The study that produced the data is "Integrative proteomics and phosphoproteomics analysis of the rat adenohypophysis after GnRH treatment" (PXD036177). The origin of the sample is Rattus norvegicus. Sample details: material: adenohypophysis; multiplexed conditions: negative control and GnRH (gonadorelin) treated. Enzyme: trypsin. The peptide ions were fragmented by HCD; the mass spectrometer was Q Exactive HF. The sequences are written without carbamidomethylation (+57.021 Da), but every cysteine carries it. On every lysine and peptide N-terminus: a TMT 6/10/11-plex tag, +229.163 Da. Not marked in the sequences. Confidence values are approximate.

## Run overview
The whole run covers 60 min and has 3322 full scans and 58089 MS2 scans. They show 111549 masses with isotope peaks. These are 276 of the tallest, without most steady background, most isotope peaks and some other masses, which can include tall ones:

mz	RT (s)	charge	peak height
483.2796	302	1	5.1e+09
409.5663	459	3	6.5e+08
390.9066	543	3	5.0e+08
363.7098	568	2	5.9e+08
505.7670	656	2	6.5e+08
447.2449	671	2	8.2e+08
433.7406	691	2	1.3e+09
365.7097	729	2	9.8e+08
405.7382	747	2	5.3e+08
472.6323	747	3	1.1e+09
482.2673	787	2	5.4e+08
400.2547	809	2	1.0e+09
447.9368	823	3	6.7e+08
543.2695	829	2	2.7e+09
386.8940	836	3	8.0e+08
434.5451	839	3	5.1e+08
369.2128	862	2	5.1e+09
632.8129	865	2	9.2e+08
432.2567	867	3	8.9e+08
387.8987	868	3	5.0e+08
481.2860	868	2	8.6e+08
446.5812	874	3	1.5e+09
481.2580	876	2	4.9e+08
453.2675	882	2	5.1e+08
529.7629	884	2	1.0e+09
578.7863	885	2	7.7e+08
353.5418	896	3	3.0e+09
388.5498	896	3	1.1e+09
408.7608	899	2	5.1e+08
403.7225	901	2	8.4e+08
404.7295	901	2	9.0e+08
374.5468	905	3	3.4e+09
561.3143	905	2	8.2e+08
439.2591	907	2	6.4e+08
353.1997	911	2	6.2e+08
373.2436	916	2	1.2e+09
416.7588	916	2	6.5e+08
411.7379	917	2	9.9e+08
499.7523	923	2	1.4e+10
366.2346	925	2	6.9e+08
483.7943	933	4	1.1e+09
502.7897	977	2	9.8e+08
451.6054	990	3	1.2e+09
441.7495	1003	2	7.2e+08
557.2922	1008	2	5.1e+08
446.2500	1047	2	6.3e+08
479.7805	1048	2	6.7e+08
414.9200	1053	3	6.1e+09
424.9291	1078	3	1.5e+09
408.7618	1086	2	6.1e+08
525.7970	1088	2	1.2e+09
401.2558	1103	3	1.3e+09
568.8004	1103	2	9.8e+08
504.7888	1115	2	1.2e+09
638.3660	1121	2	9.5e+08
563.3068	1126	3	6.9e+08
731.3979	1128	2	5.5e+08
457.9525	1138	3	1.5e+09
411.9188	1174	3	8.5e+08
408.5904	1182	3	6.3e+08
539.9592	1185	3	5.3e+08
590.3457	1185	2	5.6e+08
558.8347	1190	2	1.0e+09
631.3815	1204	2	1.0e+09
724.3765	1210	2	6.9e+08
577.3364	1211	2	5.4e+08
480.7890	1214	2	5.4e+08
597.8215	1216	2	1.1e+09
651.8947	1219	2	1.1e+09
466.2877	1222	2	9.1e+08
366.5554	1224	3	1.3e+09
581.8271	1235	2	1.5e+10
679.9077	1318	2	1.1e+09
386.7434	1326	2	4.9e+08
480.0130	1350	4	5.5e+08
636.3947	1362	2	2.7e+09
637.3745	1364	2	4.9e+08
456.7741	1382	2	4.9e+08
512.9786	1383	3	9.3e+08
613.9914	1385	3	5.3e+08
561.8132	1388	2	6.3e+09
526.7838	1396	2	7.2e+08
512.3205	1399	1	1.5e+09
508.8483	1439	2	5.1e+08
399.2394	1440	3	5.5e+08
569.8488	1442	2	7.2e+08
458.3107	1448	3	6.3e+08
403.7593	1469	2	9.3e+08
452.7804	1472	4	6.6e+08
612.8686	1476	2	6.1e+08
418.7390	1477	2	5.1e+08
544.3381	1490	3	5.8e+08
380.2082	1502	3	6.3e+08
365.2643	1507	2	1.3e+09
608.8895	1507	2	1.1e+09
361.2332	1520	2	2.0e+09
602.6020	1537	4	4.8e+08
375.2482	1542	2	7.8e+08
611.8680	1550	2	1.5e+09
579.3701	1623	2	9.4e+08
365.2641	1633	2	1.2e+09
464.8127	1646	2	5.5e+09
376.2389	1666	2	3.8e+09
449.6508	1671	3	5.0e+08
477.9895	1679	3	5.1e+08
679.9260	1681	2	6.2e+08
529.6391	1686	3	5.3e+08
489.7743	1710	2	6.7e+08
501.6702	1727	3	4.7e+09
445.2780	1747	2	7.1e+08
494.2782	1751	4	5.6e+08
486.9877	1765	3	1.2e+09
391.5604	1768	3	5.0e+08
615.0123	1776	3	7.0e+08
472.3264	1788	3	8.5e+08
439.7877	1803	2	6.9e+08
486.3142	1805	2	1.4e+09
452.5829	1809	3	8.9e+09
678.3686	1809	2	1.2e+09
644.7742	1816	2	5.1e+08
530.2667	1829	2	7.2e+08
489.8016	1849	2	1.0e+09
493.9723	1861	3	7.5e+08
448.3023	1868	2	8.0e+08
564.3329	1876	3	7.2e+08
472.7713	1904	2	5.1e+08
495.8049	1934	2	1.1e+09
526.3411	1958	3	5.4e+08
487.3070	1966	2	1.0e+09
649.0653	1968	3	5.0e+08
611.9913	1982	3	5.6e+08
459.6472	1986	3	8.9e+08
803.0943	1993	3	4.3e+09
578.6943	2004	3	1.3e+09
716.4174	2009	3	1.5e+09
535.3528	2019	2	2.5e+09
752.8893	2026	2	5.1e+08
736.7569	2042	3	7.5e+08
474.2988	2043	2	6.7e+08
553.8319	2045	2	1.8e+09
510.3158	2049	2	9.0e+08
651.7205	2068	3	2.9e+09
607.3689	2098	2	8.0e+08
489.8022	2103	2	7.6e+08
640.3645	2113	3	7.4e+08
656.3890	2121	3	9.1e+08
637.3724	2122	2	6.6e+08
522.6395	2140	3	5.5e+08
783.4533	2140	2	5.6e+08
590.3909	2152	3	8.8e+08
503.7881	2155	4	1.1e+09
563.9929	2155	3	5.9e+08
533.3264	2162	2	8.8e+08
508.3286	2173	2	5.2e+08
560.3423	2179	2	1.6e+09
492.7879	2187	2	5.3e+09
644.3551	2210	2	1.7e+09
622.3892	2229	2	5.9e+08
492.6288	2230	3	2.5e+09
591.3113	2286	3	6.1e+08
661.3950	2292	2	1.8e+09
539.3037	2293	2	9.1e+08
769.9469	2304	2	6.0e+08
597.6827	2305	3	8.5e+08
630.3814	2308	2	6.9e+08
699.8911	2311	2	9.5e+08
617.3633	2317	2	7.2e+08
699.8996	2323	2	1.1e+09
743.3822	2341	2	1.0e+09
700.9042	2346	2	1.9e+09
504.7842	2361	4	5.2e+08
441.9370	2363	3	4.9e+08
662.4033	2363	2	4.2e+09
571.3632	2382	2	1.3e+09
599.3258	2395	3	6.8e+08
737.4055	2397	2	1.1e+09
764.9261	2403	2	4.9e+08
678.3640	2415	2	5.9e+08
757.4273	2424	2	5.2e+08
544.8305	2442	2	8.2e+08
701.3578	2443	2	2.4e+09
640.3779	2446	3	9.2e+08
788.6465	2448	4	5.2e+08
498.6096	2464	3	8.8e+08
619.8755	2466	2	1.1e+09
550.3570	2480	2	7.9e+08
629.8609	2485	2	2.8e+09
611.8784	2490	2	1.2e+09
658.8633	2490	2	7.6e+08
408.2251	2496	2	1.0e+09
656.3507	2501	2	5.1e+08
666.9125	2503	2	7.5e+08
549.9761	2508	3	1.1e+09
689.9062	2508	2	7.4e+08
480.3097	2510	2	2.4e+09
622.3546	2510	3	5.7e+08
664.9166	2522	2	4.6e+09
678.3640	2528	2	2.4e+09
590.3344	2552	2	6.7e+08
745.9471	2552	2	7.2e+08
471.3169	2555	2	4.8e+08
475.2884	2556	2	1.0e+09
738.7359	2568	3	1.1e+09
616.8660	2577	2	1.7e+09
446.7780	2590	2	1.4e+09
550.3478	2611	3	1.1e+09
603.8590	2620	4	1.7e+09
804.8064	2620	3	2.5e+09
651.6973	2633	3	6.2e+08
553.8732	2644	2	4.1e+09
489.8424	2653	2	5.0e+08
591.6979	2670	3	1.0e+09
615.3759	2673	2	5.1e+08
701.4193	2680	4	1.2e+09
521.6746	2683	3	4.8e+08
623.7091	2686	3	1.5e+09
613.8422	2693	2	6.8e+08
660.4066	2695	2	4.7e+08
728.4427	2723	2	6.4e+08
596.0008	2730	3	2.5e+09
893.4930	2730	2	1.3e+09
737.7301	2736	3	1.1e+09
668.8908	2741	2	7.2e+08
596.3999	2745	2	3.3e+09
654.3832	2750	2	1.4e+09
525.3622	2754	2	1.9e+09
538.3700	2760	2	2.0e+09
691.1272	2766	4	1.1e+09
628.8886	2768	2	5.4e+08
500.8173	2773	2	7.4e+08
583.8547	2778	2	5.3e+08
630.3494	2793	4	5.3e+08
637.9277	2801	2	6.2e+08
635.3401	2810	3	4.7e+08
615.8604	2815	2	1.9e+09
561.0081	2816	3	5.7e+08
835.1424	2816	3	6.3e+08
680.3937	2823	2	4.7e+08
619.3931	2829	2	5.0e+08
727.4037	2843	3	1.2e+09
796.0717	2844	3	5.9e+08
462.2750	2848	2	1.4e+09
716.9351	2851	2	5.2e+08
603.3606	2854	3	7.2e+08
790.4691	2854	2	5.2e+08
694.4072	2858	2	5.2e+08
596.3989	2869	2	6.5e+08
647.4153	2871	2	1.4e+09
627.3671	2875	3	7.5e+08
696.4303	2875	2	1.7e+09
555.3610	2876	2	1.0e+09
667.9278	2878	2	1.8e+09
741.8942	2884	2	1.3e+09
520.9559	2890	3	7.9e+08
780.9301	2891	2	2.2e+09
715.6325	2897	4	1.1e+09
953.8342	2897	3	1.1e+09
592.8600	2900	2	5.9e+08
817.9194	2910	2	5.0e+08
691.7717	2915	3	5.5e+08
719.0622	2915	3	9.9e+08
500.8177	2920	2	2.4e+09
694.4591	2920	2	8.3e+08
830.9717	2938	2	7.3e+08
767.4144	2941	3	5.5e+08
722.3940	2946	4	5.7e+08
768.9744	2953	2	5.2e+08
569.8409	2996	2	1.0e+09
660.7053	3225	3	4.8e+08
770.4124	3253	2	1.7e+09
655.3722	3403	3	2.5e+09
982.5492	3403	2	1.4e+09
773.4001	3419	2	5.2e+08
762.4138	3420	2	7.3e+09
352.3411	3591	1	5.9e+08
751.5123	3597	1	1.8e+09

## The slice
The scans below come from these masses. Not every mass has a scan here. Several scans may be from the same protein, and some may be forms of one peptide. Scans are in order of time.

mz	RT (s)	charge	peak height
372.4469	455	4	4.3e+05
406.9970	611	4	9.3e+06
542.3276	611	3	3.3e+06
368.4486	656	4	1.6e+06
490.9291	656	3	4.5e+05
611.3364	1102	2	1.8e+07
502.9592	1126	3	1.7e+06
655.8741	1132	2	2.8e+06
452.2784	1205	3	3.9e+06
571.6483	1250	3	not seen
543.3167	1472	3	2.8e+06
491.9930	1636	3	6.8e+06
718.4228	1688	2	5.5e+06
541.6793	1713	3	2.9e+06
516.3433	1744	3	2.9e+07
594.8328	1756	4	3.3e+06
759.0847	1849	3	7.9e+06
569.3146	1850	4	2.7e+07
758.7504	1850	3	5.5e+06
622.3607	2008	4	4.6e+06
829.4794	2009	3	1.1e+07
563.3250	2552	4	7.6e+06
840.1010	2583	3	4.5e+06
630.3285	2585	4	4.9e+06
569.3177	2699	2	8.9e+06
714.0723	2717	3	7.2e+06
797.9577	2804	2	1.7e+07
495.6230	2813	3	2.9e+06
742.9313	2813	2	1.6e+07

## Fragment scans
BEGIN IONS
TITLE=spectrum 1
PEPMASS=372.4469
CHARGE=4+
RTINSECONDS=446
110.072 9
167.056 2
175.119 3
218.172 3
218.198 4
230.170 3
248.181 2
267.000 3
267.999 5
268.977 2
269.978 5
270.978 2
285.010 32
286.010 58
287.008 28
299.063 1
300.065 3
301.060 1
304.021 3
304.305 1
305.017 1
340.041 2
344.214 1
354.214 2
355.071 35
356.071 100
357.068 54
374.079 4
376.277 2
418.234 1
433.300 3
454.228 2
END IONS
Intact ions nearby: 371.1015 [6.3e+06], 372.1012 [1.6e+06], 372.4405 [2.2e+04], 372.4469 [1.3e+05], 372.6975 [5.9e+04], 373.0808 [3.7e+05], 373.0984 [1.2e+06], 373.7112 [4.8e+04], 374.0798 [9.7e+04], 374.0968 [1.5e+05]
Candidate peptides:
#1 MGHAHSGM(+15.99)GK (prob. 0.85)
#2 M(+15.99)GHAHSGMGK (prob. 0.05)
From: Synapsin-1 (Syn1, P09951)
Matched peaks, assuming the first: 110.072 imm(H) | 230.170 tag ion | 433.300 y2 | 376.277 y1 | 454.228 b7 2+ | 418.234 b2

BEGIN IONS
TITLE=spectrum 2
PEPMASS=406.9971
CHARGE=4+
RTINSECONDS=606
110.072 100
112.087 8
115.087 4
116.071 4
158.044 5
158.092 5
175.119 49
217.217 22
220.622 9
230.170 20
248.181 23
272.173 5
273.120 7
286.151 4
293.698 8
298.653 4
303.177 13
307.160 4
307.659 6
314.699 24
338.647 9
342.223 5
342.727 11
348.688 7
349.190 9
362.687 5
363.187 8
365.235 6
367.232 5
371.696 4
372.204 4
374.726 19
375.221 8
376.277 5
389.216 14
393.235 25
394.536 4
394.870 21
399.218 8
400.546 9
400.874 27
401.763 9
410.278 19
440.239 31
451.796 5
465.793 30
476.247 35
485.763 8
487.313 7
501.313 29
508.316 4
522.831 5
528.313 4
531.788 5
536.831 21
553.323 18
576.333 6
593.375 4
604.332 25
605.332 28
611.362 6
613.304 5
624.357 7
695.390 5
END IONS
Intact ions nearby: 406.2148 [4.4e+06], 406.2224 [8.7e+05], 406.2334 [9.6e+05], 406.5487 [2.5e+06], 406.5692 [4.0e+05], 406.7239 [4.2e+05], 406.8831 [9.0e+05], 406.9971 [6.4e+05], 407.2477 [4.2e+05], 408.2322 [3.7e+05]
Candidate peptides:
#1 KNTQAALHQR (prob. 0.99)
From: Early endosome antigen 1 (Eea1, A0A8I6AIN6)
Matched peaks: 110.072 imm(H) | 175.119 y1 | 440.239 y3 | 465.793 b4 2+ | 501.313 b5 2+ | 536.831 b6 2+ | 230.170 tag ion | 553.323 y4 | 303.177 y2 | 342.727 b2-NH3 2+ | 220.622 y3 2+ | 401.763 b3 2+ | 112.087 imm(R-NH3) | 624.357 y5 | 158.092 y1-NH3 | 695.390 y6 | 286.151 y2-NH3 | 528.313 b6-NH3 2+ | 593.375 b7 2+

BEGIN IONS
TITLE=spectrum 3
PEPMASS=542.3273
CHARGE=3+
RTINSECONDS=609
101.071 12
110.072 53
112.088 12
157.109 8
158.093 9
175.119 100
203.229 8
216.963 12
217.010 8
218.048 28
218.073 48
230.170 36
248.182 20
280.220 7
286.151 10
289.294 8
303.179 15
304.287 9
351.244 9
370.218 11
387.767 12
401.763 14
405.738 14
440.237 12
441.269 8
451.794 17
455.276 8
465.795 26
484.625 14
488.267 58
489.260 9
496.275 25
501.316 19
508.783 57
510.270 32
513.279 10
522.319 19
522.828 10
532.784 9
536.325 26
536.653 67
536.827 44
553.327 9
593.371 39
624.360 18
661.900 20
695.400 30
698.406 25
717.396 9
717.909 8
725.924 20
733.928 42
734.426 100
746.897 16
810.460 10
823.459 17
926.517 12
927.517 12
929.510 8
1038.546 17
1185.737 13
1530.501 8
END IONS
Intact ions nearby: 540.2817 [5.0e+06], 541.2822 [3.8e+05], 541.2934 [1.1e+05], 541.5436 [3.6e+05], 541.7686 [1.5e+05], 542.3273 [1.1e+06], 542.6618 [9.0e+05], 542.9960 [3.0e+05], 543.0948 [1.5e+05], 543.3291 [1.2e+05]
The same neutral mass as scan 2, in a different charge state and at about the same time. Shared peaks include that scan's b6 2+, b7 2+, y1, y2, y3, y4, y5 and y6.
Candidate peptides:
#1 KNTQAALHQR (prob. 0.99)
From: Early endosome antigen 1 (Eea1, A0A8I6AIN6)
Matched peaks: 175.119 y1 | 536.653 p-NH3 3+ | 110.072 imm(H) | 536.827 b6 2+ | 593.371 b7 2+ | 230.170 tag ion | 695.400 y6 | 465.795 b4 2+ | 536.325 p-H2O 3+ | 661.900 b8 2+ | 725.924 b9 2+ | 501.316 b5 2+ | 624.360 y5 | 823.459 y7 | 1038.546 y9 | 303.179 y2 | 401.763 b3 2+ | 1185.737 b7 | 101.071 imm(Q) | 112.088 imm(R-NH3) | 440.237 y3 | 286.151 y2-NH3 | 158.093 y1-NH3 | 351.244 b2 2+ | 553.327 y4 | 157.109 y1-H2O

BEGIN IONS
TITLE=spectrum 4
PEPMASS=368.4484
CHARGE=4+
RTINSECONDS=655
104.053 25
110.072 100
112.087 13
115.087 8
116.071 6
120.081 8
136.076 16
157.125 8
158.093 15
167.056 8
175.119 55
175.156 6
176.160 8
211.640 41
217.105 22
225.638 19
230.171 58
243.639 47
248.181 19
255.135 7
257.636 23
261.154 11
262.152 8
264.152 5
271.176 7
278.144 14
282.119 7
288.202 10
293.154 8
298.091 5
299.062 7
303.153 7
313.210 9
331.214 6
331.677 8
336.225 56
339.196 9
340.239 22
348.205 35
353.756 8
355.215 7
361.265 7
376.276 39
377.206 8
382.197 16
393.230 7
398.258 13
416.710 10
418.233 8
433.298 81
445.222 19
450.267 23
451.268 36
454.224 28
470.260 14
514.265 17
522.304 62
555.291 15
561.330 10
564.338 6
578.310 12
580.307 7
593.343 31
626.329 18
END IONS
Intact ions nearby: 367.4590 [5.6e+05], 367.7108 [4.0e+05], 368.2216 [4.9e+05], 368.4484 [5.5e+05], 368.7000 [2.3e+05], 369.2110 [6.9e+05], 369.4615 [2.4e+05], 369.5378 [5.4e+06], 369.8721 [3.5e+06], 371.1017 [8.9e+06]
Compared with scan 1, this peptide measures about 15.99 Da lighter. Recurring here: scan 1's b2, b7 2+, y1 and y2.
Candidate peptides:
#1 MGHAHSGMGK (prob. 0.99)
From: Synapsin-1 (Syn1, P09951)
Matched peaks: 110.072 imm(H) | 433.298 y2 | 230.171 tag ion | 376.276 y1 | 454.224 b7 2+ | 104.053 imm(M) | 445.222 b7-H2O 2+ | 626.329 b4 | 382.197 b5 2+ | 555.291 b3 | 416.710 b6-H2O 2+ | 418.233 b2 | 303.153 b7 3+ | 282.119 int HSG | 255.135 b5 3+ | 564.338 y3

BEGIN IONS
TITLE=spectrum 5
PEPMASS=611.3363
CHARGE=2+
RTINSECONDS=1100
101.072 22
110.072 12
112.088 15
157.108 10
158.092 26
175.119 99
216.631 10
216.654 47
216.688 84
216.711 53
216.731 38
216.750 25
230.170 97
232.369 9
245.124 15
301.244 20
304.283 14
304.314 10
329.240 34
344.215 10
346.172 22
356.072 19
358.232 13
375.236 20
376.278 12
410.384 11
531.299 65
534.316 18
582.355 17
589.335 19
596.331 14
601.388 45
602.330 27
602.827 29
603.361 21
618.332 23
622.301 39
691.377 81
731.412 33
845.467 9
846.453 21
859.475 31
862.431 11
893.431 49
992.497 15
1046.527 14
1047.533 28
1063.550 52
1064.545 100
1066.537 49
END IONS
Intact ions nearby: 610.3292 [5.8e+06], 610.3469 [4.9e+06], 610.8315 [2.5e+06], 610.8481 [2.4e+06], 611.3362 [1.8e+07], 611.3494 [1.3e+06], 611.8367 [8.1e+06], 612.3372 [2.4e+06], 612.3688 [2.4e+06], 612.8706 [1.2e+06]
Candidate peptides:
#1 VSDSLQTSR (prob. 0.99)
From: Early endosome antigen 1 (Eea1, A0A8I6AIN6)
Matched peaks: 175.119 y1 | 230.170 tag ion | 691.377 y6 | 531.299 b3 | 893.431 y8 | 329.240 b1 | 731.412 b5 | 859.475 b6 | 602.827 p-NH3 2+ | 602.330 p-H2O 2+ | 158.092 y1-NH3 | 618.332 b4 | 346.172 y3-NH3 | 101.072 imm(Q) | 301.244 a1 | 112.088 imm(R-NH3) | 245.124 y2-NH3 | 157.108 y1-H2O

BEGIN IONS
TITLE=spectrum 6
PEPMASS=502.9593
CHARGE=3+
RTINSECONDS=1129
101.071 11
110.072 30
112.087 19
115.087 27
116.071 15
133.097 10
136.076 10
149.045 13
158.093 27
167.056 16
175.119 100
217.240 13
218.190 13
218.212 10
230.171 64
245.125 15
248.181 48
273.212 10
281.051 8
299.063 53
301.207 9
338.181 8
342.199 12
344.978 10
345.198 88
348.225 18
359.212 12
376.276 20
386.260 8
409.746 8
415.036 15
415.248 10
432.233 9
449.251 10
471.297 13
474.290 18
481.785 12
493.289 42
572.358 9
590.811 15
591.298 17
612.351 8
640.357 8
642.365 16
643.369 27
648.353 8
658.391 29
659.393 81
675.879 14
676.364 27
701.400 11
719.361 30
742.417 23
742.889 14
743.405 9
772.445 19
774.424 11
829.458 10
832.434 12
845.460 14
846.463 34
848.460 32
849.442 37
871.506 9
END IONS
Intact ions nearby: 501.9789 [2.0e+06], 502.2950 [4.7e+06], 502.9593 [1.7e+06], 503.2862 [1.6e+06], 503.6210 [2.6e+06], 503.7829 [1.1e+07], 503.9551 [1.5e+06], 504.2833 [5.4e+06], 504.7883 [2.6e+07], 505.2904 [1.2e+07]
Candidate peptides: no peptide assigned

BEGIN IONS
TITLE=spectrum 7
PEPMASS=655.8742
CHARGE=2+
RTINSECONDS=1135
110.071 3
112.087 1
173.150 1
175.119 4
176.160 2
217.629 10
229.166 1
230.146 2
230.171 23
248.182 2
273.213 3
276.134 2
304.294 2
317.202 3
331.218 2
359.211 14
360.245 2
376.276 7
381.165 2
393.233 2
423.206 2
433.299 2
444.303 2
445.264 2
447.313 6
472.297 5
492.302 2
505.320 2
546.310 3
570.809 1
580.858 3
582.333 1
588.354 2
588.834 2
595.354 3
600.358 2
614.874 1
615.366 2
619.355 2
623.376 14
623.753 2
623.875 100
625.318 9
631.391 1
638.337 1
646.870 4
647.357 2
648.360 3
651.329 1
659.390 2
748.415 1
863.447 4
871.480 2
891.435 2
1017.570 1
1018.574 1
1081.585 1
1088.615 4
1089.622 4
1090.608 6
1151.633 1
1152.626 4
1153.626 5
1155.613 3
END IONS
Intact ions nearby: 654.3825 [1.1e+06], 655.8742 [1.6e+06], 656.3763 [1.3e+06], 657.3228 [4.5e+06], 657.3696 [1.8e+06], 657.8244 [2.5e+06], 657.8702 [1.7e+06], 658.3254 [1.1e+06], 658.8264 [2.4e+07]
Candidate peptides:
#1 SQTLM(+15.99)EK (prob. 0.90)
From: Early endosome antigen 1 (Eea1, A0A8I6AIN6)
Matched peaks: 623.875 p-CH4SO 2+ | 230.171 tag ion | 376.276 y1 | 646.870 p-H2O 2+ | 546.310 b3 | 317.202 b1 | 588.354 y3-CH4SO | 445.264 b2 | 659.390 b4 | 647.357 p-NH3 2+ | 505.320 y2 | 748.415 y4-NH3

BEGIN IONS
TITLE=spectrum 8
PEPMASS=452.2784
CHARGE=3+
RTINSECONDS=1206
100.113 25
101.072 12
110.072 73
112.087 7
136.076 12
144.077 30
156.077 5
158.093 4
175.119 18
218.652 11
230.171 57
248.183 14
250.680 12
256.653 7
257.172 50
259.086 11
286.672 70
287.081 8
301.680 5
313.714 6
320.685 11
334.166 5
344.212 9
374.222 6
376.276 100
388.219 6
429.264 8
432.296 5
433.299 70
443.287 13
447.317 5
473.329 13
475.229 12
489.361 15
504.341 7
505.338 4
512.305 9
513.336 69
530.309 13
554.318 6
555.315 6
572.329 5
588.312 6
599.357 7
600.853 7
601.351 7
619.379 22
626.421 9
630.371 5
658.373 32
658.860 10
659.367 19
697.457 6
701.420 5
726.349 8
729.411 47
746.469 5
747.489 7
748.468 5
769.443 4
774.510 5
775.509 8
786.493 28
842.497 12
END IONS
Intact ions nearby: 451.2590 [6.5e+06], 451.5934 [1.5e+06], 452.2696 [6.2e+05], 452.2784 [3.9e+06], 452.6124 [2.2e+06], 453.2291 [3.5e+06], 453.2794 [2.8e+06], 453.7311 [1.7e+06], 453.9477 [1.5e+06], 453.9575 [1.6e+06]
Candidate peptides:
#1 NVSQAIHK (prob. 0.99)
From: DNA polymerase beta (Polb, P06766)
Matched peaks: 376.276 y1 | 110.072 imm(H) | 513.336 y2 | 230.171 tag ion | 257.172 y2 2+ | 729.411 b5 | 658.373 b4 | 530.309 b3 | 443.287 b2 | 101.072 imm(Q) | 842.497 b6 | 626.421 y3 | 512.305 b3-H2O | 344.212 b1 | 313.714 y3 2+ | 697.457 y4 | 701.420 a5

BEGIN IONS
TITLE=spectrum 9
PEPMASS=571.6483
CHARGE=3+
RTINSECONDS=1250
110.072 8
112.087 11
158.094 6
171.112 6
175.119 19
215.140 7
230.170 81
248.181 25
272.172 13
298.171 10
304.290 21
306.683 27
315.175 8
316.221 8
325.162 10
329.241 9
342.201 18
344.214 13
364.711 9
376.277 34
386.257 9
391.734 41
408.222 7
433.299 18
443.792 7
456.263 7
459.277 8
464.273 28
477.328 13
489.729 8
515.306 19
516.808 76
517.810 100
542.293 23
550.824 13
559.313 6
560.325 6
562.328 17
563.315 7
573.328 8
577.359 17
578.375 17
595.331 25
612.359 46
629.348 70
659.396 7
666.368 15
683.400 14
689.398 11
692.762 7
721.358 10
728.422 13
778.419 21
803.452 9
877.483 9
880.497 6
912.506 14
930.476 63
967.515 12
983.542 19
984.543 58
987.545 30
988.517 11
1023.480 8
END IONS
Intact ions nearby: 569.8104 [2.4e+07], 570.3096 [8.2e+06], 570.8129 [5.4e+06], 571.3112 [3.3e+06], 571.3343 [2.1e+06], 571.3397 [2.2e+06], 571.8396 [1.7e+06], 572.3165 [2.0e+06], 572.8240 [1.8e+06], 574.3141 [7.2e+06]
Candidate peptides:
#1 VGENVSDVAPSRPR via the M+1 peak (prob. 0.99)
From: Gamma-tubulin complex component 6 (Tubgcp6, A6K7J3)
Matched peaks: 230.170 tag ion | 629.348 b4 | 930.476 b7 | 612.359 y5 | 391.734 y7 2+ | 306.683 y5 2+ | 595.331 y5-NH3 | 542.293 y10 2+ | 515.306 b3 | 175.119 y1 | 342.201 y6 2+ | 666.368 y6-NH3 | 683.400 y6 | 728.422 b5 | 272.172 y2 | 967.515 y9-NH3 | 112.087 imm(R-NH3) | 298.171 y5-NH3 2+ | 329.241 b1 | 386.257 b2 | 158.094 y1-NH3

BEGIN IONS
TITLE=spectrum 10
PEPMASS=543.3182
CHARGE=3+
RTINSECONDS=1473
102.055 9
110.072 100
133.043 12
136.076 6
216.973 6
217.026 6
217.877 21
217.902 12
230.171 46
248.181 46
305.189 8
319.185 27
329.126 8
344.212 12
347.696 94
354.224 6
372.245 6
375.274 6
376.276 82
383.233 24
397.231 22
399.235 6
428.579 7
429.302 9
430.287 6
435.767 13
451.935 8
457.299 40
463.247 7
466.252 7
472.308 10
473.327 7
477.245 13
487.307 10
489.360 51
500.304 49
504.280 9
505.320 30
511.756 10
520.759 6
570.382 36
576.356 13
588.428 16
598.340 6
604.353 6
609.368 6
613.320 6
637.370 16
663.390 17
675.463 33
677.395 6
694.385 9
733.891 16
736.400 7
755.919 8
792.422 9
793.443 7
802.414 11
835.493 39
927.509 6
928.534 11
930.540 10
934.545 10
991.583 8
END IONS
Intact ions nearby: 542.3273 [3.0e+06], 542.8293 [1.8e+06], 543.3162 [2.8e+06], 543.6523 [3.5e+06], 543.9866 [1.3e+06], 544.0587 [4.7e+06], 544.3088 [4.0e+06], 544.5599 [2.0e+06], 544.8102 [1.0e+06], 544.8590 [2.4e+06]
Candidate peptides:
#1 AAQHGVCSVLK (prob. 0.99)
From: Ribosomal RNA processing 12 (Rrp12, M0R3M8)
Matched peaks: 110.072 imm(H) | 347.696 b5 2+ | 376.276 y1 | 489.360 y2 | 500.304 b3 | 230.171 tag ion | 835.493 y5 | 675.463 y4 | 319.185 b4 2+ | 397.231 b6 2+ | 588.428 y3 | 477.245 b7 2+ | 133.043 imm(C(cam)) | 511.756 b8-H2O 2+ | 472.308 a3 | 694.385 b5 | 991.583 y7 | 372.245 b2 | 520.759 b8 2+

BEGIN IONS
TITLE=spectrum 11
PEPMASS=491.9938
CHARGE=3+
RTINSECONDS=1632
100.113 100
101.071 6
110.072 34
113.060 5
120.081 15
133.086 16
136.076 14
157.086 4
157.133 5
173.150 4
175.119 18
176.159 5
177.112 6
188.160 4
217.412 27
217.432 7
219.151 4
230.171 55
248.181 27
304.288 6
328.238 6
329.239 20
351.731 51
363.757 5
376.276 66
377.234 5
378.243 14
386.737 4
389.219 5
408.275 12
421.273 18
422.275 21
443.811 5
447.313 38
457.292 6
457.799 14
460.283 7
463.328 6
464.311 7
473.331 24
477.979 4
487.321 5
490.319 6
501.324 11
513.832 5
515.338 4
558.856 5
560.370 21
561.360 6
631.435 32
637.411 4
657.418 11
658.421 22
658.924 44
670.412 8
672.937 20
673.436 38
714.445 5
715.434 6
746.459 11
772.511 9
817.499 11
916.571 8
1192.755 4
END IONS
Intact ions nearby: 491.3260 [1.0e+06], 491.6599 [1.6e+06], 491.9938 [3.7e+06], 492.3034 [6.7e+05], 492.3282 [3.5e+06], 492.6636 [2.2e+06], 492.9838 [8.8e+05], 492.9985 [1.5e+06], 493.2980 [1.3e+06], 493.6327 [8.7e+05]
Candidate peptides:
#1 KDLVSPK (prob. 0.98)
From: Ribosomal RNA-processing protein 42 (Exosc7, A0ABK0M8G9)
Matched peaks: 376.276 y1 | 230.171 tag ion | 351.731 b2 2+ | 473.331 y2 | 560.370 y3 | 457.799 b4 2+ | 378.243 y5-NH3 2+ | 408.275 b3 2+ | 501.324 b5 2+ | 772.511 y5

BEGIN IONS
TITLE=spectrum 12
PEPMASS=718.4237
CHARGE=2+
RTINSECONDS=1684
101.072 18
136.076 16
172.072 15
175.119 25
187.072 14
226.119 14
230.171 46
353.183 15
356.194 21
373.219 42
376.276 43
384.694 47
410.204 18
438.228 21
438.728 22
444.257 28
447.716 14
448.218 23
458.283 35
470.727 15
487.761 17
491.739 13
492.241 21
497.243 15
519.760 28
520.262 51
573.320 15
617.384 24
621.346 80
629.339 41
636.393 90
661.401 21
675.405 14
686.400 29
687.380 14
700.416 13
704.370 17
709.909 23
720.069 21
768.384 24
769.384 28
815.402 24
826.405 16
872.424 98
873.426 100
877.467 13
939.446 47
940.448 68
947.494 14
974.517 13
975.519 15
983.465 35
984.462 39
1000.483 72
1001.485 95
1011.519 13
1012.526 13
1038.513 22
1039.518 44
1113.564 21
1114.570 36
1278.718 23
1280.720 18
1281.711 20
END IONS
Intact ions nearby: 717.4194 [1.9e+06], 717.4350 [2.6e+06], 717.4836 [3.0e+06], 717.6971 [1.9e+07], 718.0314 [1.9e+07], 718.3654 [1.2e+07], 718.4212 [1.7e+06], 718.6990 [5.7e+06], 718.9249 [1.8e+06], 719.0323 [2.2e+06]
Candidate peptides:
#1 TNQMAATIK (prob. 0.90)
From: RUN and FYVE domain containing 3 (Rufy3, A0A8I6ARF6)
Matched peaks: 230.171 tag ion | 376.276 y1 | 709.909 p-NH3 2+ | 101.072 imm(Q) | 704.370 b4 | 573.320 b3 | 947.494 b7
Likely also present: EVYM(+15.99)GNVIQGGEGQAPTR (3+), giving 175.119 y1 | 373.219 y3 | 444.257 y4 | 458.283 b2 | 621.346 b3 | 629.339 y6 | 768.384 b4 | 815.402 y8 | 872.424 y9 | 939.446 b6 | 1000.483 y10 | 1038.513 b7 | 1113.564 y11

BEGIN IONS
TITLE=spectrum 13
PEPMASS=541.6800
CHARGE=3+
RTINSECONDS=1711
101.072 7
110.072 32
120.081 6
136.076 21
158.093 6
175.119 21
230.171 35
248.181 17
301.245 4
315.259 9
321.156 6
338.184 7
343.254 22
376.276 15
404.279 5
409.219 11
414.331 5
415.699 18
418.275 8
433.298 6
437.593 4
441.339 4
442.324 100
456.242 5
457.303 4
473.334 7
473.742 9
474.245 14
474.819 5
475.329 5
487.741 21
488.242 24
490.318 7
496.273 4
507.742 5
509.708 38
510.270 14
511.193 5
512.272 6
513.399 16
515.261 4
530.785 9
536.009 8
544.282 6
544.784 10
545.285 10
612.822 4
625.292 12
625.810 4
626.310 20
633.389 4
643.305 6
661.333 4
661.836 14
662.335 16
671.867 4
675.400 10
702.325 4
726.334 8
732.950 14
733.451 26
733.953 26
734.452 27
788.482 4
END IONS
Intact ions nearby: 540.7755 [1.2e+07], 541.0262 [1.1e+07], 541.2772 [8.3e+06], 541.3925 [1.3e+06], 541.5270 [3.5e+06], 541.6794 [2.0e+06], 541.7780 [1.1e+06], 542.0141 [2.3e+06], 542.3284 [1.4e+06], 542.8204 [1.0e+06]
Candidate peptides:
#1 KTFLGQNK (prob. 0.90)
From: RUN and FYVE domain containing 3 (Rufy3, A0A8I6ARF6)
Matched peaks: 230.171 tag ion | 376.276 y1 | 675.400 y4 | 418.275 b3 2+ | 101.072 imm(Q) | 490.318 y2 | 120.081 imm(F) | 474.819 b4 2+ | 788.482 y5

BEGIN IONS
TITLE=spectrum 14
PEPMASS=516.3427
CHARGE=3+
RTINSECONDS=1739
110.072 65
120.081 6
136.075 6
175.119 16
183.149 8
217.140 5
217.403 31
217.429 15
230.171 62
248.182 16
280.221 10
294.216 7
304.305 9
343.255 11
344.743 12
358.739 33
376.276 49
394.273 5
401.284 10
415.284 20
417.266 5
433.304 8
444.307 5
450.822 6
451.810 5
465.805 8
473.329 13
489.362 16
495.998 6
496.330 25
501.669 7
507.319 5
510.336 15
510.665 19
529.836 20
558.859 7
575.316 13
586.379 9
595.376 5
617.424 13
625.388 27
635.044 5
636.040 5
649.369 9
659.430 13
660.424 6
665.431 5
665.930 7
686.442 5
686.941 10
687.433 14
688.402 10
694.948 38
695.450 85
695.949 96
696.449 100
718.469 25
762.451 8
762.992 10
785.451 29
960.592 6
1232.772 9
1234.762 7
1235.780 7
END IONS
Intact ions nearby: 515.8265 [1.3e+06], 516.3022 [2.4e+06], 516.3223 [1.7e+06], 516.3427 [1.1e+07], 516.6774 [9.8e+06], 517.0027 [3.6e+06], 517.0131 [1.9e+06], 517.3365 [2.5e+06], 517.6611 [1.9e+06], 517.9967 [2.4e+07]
Candidate peptides:
#1 KELTQIK (prob. 0.99)
From: Heterogeneous nuclear ribonucleoprotein C (Hnrnpc, G3V9R8)
Matched peaks: 230.171 tag ion | 376.276 y1 | 358.739 b2 2+ | 718.469 y4 | 415.284 b3 2+ | 529.836 b5 2+ | 510.665 p-NH3 3+ | 489.362 y2 | 510.336 p-H2O 3+ | 617.424 y3 | 586.379 b6 2+ | 465.805 b4 2+ | 294.216 b1 2+ | 960.592 y6

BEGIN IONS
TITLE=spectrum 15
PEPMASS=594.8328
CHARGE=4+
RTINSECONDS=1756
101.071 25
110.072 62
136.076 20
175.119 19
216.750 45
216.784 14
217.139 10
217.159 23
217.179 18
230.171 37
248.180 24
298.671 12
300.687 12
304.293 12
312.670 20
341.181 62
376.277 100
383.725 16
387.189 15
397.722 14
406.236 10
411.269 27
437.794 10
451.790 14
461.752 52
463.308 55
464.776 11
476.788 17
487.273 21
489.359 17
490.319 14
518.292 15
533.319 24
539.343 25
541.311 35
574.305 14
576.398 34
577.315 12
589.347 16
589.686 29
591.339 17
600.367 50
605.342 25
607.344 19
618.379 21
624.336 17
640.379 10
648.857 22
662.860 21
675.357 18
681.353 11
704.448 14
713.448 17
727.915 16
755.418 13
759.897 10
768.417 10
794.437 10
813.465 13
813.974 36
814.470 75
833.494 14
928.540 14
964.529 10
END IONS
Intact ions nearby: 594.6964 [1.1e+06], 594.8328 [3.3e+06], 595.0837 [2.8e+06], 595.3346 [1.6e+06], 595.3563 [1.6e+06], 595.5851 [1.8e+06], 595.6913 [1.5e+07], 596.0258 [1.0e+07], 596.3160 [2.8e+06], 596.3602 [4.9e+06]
Candidate peptides:
#1 EQHGLQLQGEVSQLHSK (prob. 0.99)
From: Early endosome antigen 1 (Eea1, A0A8I6AIN6)
Matched peaks: 376.277 y1 | 110.072 imm(H) | 341.181 b4 2+ | 463.308 y2 | 461.752 b6 2+ | 600.367 y3 | 230.171 tag ion | 101.071 imm(Q) | 487.273 b2 | 662.860 y10-NH3 2+ | 312.670 b3 2+ | 607.344 y9 2+ | 675.357 b10 2+ | 713.448 y4 | 624.336 b3 | 727.915 y11 2+ | 518.292 b7 2+ | 397.722 b5 2+ | 928.540 y6 | 300.687 y3 2+ | 681.353 b4 | 464.776 y6 2+ | 759.897 b12-NH3 2+ | 794.437 b5

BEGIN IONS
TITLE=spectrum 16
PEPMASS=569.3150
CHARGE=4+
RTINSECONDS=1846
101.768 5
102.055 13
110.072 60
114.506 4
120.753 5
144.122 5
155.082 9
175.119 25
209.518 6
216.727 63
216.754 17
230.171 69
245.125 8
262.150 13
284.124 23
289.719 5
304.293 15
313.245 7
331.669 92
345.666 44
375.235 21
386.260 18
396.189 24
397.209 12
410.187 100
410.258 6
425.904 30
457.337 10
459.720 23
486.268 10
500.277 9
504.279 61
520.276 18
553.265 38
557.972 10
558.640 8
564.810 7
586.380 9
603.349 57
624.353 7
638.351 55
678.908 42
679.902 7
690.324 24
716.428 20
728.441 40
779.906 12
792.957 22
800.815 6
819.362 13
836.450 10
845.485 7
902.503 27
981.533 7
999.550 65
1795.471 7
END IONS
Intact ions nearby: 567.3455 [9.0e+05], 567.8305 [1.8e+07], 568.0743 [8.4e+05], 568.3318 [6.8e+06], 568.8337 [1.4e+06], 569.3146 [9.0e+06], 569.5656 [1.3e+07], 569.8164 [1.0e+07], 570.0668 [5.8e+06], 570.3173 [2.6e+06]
Candidate peptides:
#1 YCHEVKPGEIVEISR (prob. 0.99)
From: Amidophosphoribosyltransferase (Ppat, P35433)
Matched peaks: 410.187 b4 2+ | 230.171 tag ion | 999.550 y9 | 504.279 y4 | 110.072 imm(H) | 603.349 y5 | 638.351 b6 2+ | 345.666 b3 2+ | 678.908 y10 2+ | 728.441 y11 2+ | 553.265 b2 | 425.904 b6 3+ | 902.503 y8 | 175.119 y1 | 690.324 b3 | 284.124 int PGE | 459.720 b5 2+ | 792.957 y12 2+ | 375.235 y3 | 716.428 y6 | 520.276 b9 3+ | 102.055 imm(E) | 262.150 y2 | 819.362 b4 | 397.209 int PGEI | 779.906 b9 2+ | 557.972 b10 3+ | 457.337 int VK | 836.450 b10 2+ | 486.268 y4-H2O | 500.277 y9 2+ | 586.380 int EVK | 155.082 int PG | 245.125 y2-NH3 | 981.533 y9-H2O | 564.810 p-H2O 4+

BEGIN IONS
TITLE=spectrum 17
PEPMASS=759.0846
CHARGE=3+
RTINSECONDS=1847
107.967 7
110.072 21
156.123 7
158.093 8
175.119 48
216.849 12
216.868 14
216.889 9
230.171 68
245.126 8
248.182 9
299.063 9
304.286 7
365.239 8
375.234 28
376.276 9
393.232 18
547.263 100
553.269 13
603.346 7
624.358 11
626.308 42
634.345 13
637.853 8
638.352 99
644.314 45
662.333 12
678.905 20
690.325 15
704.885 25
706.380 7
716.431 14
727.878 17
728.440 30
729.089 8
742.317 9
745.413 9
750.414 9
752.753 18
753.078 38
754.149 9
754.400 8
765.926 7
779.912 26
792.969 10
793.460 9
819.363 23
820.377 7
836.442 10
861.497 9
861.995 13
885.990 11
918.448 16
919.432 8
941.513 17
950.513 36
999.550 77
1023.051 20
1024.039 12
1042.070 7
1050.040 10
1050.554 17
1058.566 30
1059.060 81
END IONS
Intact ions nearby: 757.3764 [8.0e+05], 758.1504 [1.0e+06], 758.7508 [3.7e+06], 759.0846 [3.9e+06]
Candidate peptides:
#1 YCHEVKPGEIVEISR via the M+1 peak (prob. 0.99)
From: Amidophosphoribosyltransferase (Ppat, P35433)
Matched peaks: 638.352 b6 2+ | 999.550 y9 | 230.171 tag ion | 175.119 y1 | 753.078 p-NH3 3+ | 950.513 b12 2+ | 728.440 y11 2+ | 375.234 y3 | 779.912 b9 2+ | 819.363 b4 | 110.072 imm(H) | 678.905 y10 2+ | 752.753 p-H2O 3+ | 393.232 b1 | 941.513 y14 2+ | 1050.554 b14 2+ | 918.448 b5 | 690.325 b3 | 716.431 y6 | 553.269 b2 | 861.995 y13 2+ isotope | 662.333 a3 | 885.990 b11 2+ | 792.969 y12 2+ | 836.442 b10 2+ | 861.497 y13 2+ | 158.093 y1-NH3 | 245.126 y2-NH3 | 365.239 a1 | 603.346 y5 | 706.380 b8-H2O 2+ | 1042.070 b14-NH3 2+

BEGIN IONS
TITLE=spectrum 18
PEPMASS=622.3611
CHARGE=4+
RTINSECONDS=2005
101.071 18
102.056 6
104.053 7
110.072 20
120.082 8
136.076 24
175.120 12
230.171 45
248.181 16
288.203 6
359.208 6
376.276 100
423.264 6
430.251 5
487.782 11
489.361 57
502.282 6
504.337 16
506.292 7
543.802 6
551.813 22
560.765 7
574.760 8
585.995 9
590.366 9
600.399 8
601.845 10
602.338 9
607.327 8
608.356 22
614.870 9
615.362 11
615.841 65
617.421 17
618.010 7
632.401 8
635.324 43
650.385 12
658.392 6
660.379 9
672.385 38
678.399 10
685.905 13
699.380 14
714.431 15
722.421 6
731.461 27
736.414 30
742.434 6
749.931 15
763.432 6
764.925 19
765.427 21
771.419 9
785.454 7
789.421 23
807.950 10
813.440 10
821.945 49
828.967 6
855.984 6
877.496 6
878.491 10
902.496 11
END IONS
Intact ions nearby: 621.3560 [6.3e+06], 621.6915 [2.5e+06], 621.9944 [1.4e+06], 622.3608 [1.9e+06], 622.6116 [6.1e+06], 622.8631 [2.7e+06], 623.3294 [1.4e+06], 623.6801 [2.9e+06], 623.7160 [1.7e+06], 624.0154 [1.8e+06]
Candidate peptides:
#1 EKEEQQLQGNINQLK (prob. 0.99)
From: Early endosome antigen 1 (Eea1, A0A8I6AIN6)
Matched peaks: 376.276 y1 | 615.841 b6 2+ | 489.361 y2 | 821.945 b10 2+ | 230.171 tag ion | 672.385 b7 2+ | 736.414 b8 2+ | 731.461 y4 | 551.813 b5 2+ | 765.427 b9 2+ isotope | 764.925 b9 2+ | 101.071 imm(Q) | 617.421 y3 | 714.431 y4-NH3 | 487.782 b4 2+ | 813.440 b10-NH3 2+ | 878.491 b11 2+ | 607.327 b6-NH3 2+ | 600.399 y3-NH3 | 102.056 imm(E) | 423.264 b3 2+

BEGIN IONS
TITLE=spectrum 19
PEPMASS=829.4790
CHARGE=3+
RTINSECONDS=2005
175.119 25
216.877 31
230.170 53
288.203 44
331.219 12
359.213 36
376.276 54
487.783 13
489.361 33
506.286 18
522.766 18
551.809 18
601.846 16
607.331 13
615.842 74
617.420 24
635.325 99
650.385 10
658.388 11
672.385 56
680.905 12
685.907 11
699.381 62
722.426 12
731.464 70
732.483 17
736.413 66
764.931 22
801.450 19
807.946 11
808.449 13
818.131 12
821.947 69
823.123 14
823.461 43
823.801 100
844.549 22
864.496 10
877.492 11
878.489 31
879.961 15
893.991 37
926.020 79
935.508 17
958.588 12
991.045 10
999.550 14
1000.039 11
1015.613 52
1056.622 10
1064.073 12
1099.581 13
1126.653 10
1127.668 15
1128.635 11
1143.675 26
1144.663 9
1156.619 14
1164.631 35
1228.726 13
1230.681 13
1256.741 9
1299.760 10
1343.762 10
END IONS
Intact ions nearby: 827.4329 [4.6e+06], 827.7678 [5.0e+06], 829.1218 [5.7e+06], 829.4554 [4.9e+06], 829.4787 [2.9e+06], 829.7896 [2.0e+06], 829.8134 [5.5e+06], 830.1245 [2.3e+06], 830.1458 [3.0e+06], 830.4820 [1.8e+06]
The same neutral mass as scan 18, in a different charge state and at about the same time. Recurring here: that scan's b8 2+, b9 2+, b10 2+, b11 2+, y1, y2, y3 and y4.
Candidate peptides:
#1 EKEEQQLQGNINQLK (prob. 0.99)
From: Early endosome antigen 1 (Eea1, A0A8I6AIN6)
Matched peaks: 823.801 p-NH3 3+ | 615.842 b6 2+ | 731.464 y4 | 821.947 b10 2+ | 736.413 b8 2+ | 672.385 b7 2+ | 376.276 y1 | 230.170 tag ion | 1015.613 y7 | 359.213 b1 | 489.361 y2 | 878.489 b11 2+ | 1143.675 y8 | 617.420 y3 | 764.931 b9 2+ | 844.549 y5 | 551.809 b5 2+ | 935.508 b12 2+ | 607.331 b6-NH3 2+ | 487.783 b4 2+ | 1230.681 b6 | 331.219 a1 | 958.588 y6 | 1126.653 y8-NH3 | 1343.762 b7

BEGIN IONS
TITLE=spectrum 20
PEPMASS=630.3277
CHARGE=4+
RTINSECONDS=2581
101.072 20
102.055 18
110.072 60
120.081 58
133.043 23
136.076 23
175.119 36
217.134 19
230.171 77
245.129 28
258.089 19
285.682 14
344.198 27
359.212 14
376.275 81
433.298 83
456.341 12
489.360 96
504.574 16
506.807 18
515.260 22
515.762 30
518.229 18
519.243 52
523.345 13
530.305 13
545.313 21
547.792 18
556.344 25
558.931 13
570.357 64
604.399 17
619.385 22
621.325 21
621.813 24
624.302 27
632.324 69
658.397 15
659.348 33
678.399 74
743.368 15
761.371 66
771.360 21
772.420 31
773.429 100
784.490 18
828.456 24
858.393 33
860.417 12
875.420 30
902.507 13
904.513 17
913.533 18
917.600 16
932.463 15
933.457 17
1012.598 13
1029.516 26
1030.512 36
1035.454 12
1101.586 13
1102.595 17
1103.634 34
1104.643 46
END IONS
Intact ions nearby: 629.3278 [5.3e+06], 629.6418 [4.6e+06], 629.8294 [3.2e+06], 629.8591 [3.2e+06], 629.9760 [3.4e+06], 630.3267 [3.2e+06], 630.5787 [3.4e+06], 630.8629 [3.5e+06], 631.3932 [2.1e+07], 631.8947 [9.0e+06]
Candidate peptides:
#1 CELENCQPFVVETLHGK (prob. 0.99)
From: Amidophosphoribosyltransferase (Ppat, P35433)
Matched peaks: 433.298 y2 | 376.275 y1 | 230.171 tag ion | 678.399 y10 2+ | 632.324 b3 | 761.371 b4 | 570.357 y3 | 110.072 imm(H) | 120.081 imm(F) | 519.243 b2 | 858.393 b5-NH3 | 875.420 b5 | 245.129 int PF | 344.198 int PFV | 556.344 y8 2+ | 133.043 imm(C(cam)) | 101.072 imm(Q) | 217.134 int PF-CO | 506.807 y7 2+ | 102.055 imm(E) | 784.490 y5 | 913.533 y6 | 743.368 b4-H2O | 285.682 y3 2+ | 1012.598 y7 | 1035.454 b6
Likely also present: FCSFSPCIEQVQR (3+), giving 175.119 y1 | 530.305 y4 | 624.302 b3 | 659.348 y5 | 932.463 y7 | 1029.516 y8

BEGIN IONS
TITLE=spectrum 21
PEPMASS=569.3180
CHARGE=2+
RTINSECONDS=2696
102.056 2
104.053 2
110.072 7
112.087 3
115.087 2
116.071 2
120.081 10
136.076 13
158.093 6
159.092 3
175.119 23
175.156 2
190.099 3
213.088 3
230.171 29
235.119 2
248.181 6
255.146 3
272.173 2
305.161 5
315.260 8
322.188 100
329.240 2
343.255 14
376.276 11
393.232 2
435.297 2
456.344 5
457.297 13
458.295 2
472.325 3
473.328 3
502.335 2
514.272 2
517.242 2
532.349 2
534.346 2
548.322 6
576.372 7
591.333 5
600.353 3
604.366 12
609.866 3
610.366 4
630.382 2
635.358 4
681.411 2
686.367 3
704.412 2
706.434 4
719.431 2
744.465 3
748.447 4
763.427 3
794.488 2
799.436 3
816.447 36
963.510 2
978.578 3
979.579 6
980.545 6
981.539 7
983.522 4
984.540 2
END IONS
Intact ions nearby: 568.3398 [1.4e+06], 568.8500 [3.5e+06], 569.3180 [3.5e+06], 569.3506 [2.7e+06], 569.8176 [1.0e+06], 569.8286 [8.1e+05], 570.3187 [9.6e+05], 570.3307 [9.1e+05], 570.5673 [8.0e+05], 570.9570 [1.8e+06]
Candidate peptides:
#1 INFPN(+0.98)FR (prob. 0.95)
From: MICOS complex subunit MIC13 (Micos13, M0R719)
Matched peaks: 322.188 y2 | 816.447 b5 | 230.171 tag ion | 175.119 y1 | 343.255 b1 | 457.297 b2 | 604.366 b3 | 120.081 imm(F) | 315.260 a1 | 576.372 a3 | 158.093 y1-NH3 | 305.161 y2-NH3 | 112.087 imm(R-NH3) | 213.088 int PN(+0.98) | 963.510 b6 | 517.242 y4-NH3

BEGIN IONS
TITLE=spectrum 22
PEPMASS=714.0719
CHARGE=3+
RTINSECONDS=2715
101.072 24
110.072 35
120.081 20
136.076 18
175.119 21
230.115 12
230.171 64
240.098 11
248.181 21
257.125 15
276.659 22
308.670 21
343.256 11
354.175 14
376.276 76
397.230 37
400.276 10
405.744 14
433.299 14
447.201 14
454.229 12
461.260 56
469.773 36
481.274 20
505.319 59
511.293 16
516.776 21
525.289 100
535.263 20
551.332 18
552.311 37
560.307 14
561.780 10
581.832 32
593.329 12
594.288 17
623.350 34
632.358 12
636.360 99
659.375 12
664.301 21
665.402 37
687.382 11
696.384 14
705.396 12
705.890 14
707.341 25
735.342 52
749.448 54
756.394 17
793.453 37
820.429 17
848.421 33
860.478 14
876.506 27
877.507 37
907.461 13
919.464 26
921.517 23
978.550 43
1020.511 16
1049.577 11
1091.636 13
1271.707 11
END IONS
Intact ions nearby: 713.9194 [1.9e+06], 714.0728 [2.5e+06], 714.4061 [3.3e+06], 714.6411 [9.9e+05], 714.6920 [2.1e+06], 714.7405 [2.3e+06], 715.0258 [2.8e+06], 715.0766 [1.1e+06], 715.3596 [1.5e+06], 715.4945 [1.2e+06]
Candidate peptides:
#1 NHALQQQLTQLMEK (prob. 0.99)
From: Early endosome antigen 1 (Eea1, A0A8I6AIN6)
Matched peaks: 525.289 b7 2+ | 636.360 y3 | 376.276 y1 | 230.171 tag ion | 505.319 y2 | 461.260 b6 2+ | 749.448 y4 | 978.550 y6 | 665.402 b4 | 397.230 b5 2+ | 877.507 y5 | 793.453 b5 | 552.311 b3 | 110.072 imm(H) | 623.350 b9-H2O 2+ | 581.832 b8 2+ | 101.072 imm(Q) | 921.517 b6 | 276.659 b3 2+ | 516.776 b7-NH3 2+ | 481.274 b2 | 257.125 int QQ | 860.478 y5-NH3 | 696.384 b10 2+ | 1091.636 y7 | 230.115 int TQ | 632.358 b9 2+ | 687.382 b10-H2O 2+ | 1049.577 b7

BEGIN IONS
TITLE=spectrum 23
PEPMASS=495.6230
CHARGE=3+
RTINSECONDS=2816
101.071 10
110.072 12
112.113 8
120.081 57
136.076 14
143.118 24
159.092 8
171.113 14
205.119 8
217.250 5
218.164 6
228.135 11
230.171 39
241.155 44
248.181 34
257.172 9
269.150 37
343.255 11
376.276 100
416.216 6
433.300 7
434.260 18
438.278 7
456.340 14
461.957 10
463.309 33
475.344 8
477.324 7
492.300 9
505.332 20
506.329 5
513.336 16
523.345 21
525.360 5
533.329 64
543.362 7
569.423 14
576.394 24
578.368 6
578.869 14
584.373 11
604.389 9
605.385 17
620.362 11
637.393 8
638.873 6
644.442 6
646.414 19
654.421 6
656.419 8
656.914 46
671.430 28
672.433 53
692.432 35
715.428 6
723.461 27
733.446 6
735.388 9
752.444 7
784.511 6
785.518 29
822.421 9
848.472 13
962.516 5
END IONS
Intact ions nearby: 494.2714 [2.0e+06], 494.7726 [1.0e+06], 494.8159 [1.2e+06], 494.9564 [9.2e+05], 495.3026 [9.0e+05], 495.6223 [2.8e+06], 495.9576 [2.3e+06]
Candidate peptides:
#1 FGVLSDNFK (prob. 0.99)
From: Amidophosphoribosyltransferase (Ppat, P35433)
Matched peaks: 376.276 y1 | 533.329 b3 | 120.081 imm(F) | 230.171 tag ion | 523.345 y2 | 505.332 a3 | 646.414 b4 | 434.260 b2 | 848.472 b6 | 620.362 y3-NH3 | 735.388 y4-NH3 | 822.421 y5-NH3 | 637.393 y3 | 715.428 b5-H2O | 733.446 b5 | 962.516 b7

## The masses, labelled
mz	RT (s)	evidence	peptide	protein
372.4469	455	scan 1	MGHAHSGM(+15.99)GK (site uncertain)	Syn1
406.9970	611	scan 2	KNTQAALHQR	Eea1
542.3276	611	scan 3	KNTQAALHQR	Eea1
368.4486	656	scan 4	MGHAHSGMGK	Syn1
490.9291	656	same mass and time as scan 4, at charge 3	MGHAHSGMGK	Syn1
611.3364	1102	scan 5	VSDSLQTSR	Eea1
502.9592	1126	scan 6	no label	-
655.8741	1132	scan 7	SQTLM(+15.99)EK	Eea1
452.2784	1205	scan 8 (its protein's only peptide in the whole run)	NVSQAIHK	Polb (rests on one peptide)
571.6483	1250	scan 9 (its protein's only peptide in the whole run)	VGENVSDVAPSRPR via the M+1 peak	Tubgcp6 (rests on one peptide)
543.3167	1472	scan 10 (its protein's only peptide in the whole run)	AAQHGVCSVLK	Rrp12 (rests on one peptide)
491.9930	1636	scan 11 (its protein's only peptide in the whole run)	KDLVSPK	Exosc7 (rests on one peptide)
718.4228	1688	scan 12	TNQMAATIK	Rufy3
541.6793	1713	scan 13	KTFLGQNK	Rufy3
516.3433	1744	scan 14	KELTQIK	Hnrnpc
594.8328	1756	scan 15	EQHGLQLQGEVSQLHSK	Eea1
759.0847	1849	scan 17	YCHEVKPGEIVEISR via the M+1 peak	Ppat
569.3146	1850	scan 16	YCHEVKPGEIVEISR	Ppat
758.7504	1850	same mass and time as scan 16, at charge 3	YCHEVKPGEIVEISR	Ppat
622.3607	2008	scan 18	EKEEQQLQGNINQLK	Eea1
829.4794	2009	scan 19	EKEEQQLQGNINQLK	Eea1
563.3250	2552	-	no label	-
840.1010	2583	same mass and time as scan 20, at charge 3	CELENCQPFVVETLHGK	Ppat
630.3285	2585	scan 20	CELENCQPFVVETLHGK	Ppat
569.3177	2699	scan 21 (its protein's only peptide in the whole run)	INFPN(+0.98)FR	Micos13 (rests on one peptide)
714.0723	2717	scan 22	NHALQQQLTQLMEK	Eea1
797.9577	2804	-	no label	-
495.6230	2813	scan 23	FGVLSDNFK	Ppat
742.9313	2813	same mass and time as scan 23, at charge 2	FGVLSDNFK	Ppat

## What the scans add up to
- Scans 2, 3, 5, 7, 15, 18, 19 and 22: 6 peptides of Early endosome antigen 1 (Eea1, A0A8I6AIN6). These scans cover residues 451-457, 480-489, 553-569, 717-730, 1012-1020 and 1098-1112 of its 1558 residues.
- Scans 12 and 13: 2 peptides of RUN and FYVE domain containing 3 (Rufy3, A0A8I6ARF6). These scans cover residues 188-195 and 501-509 of its 687 residues.
- Scans 16, 17, 20 and 23: 3 peptides of Amidophosphoribosyltransferase (Ppat, P35433). These scans cover residues 100-116, 246-260 and 373-381 of its 517 residues.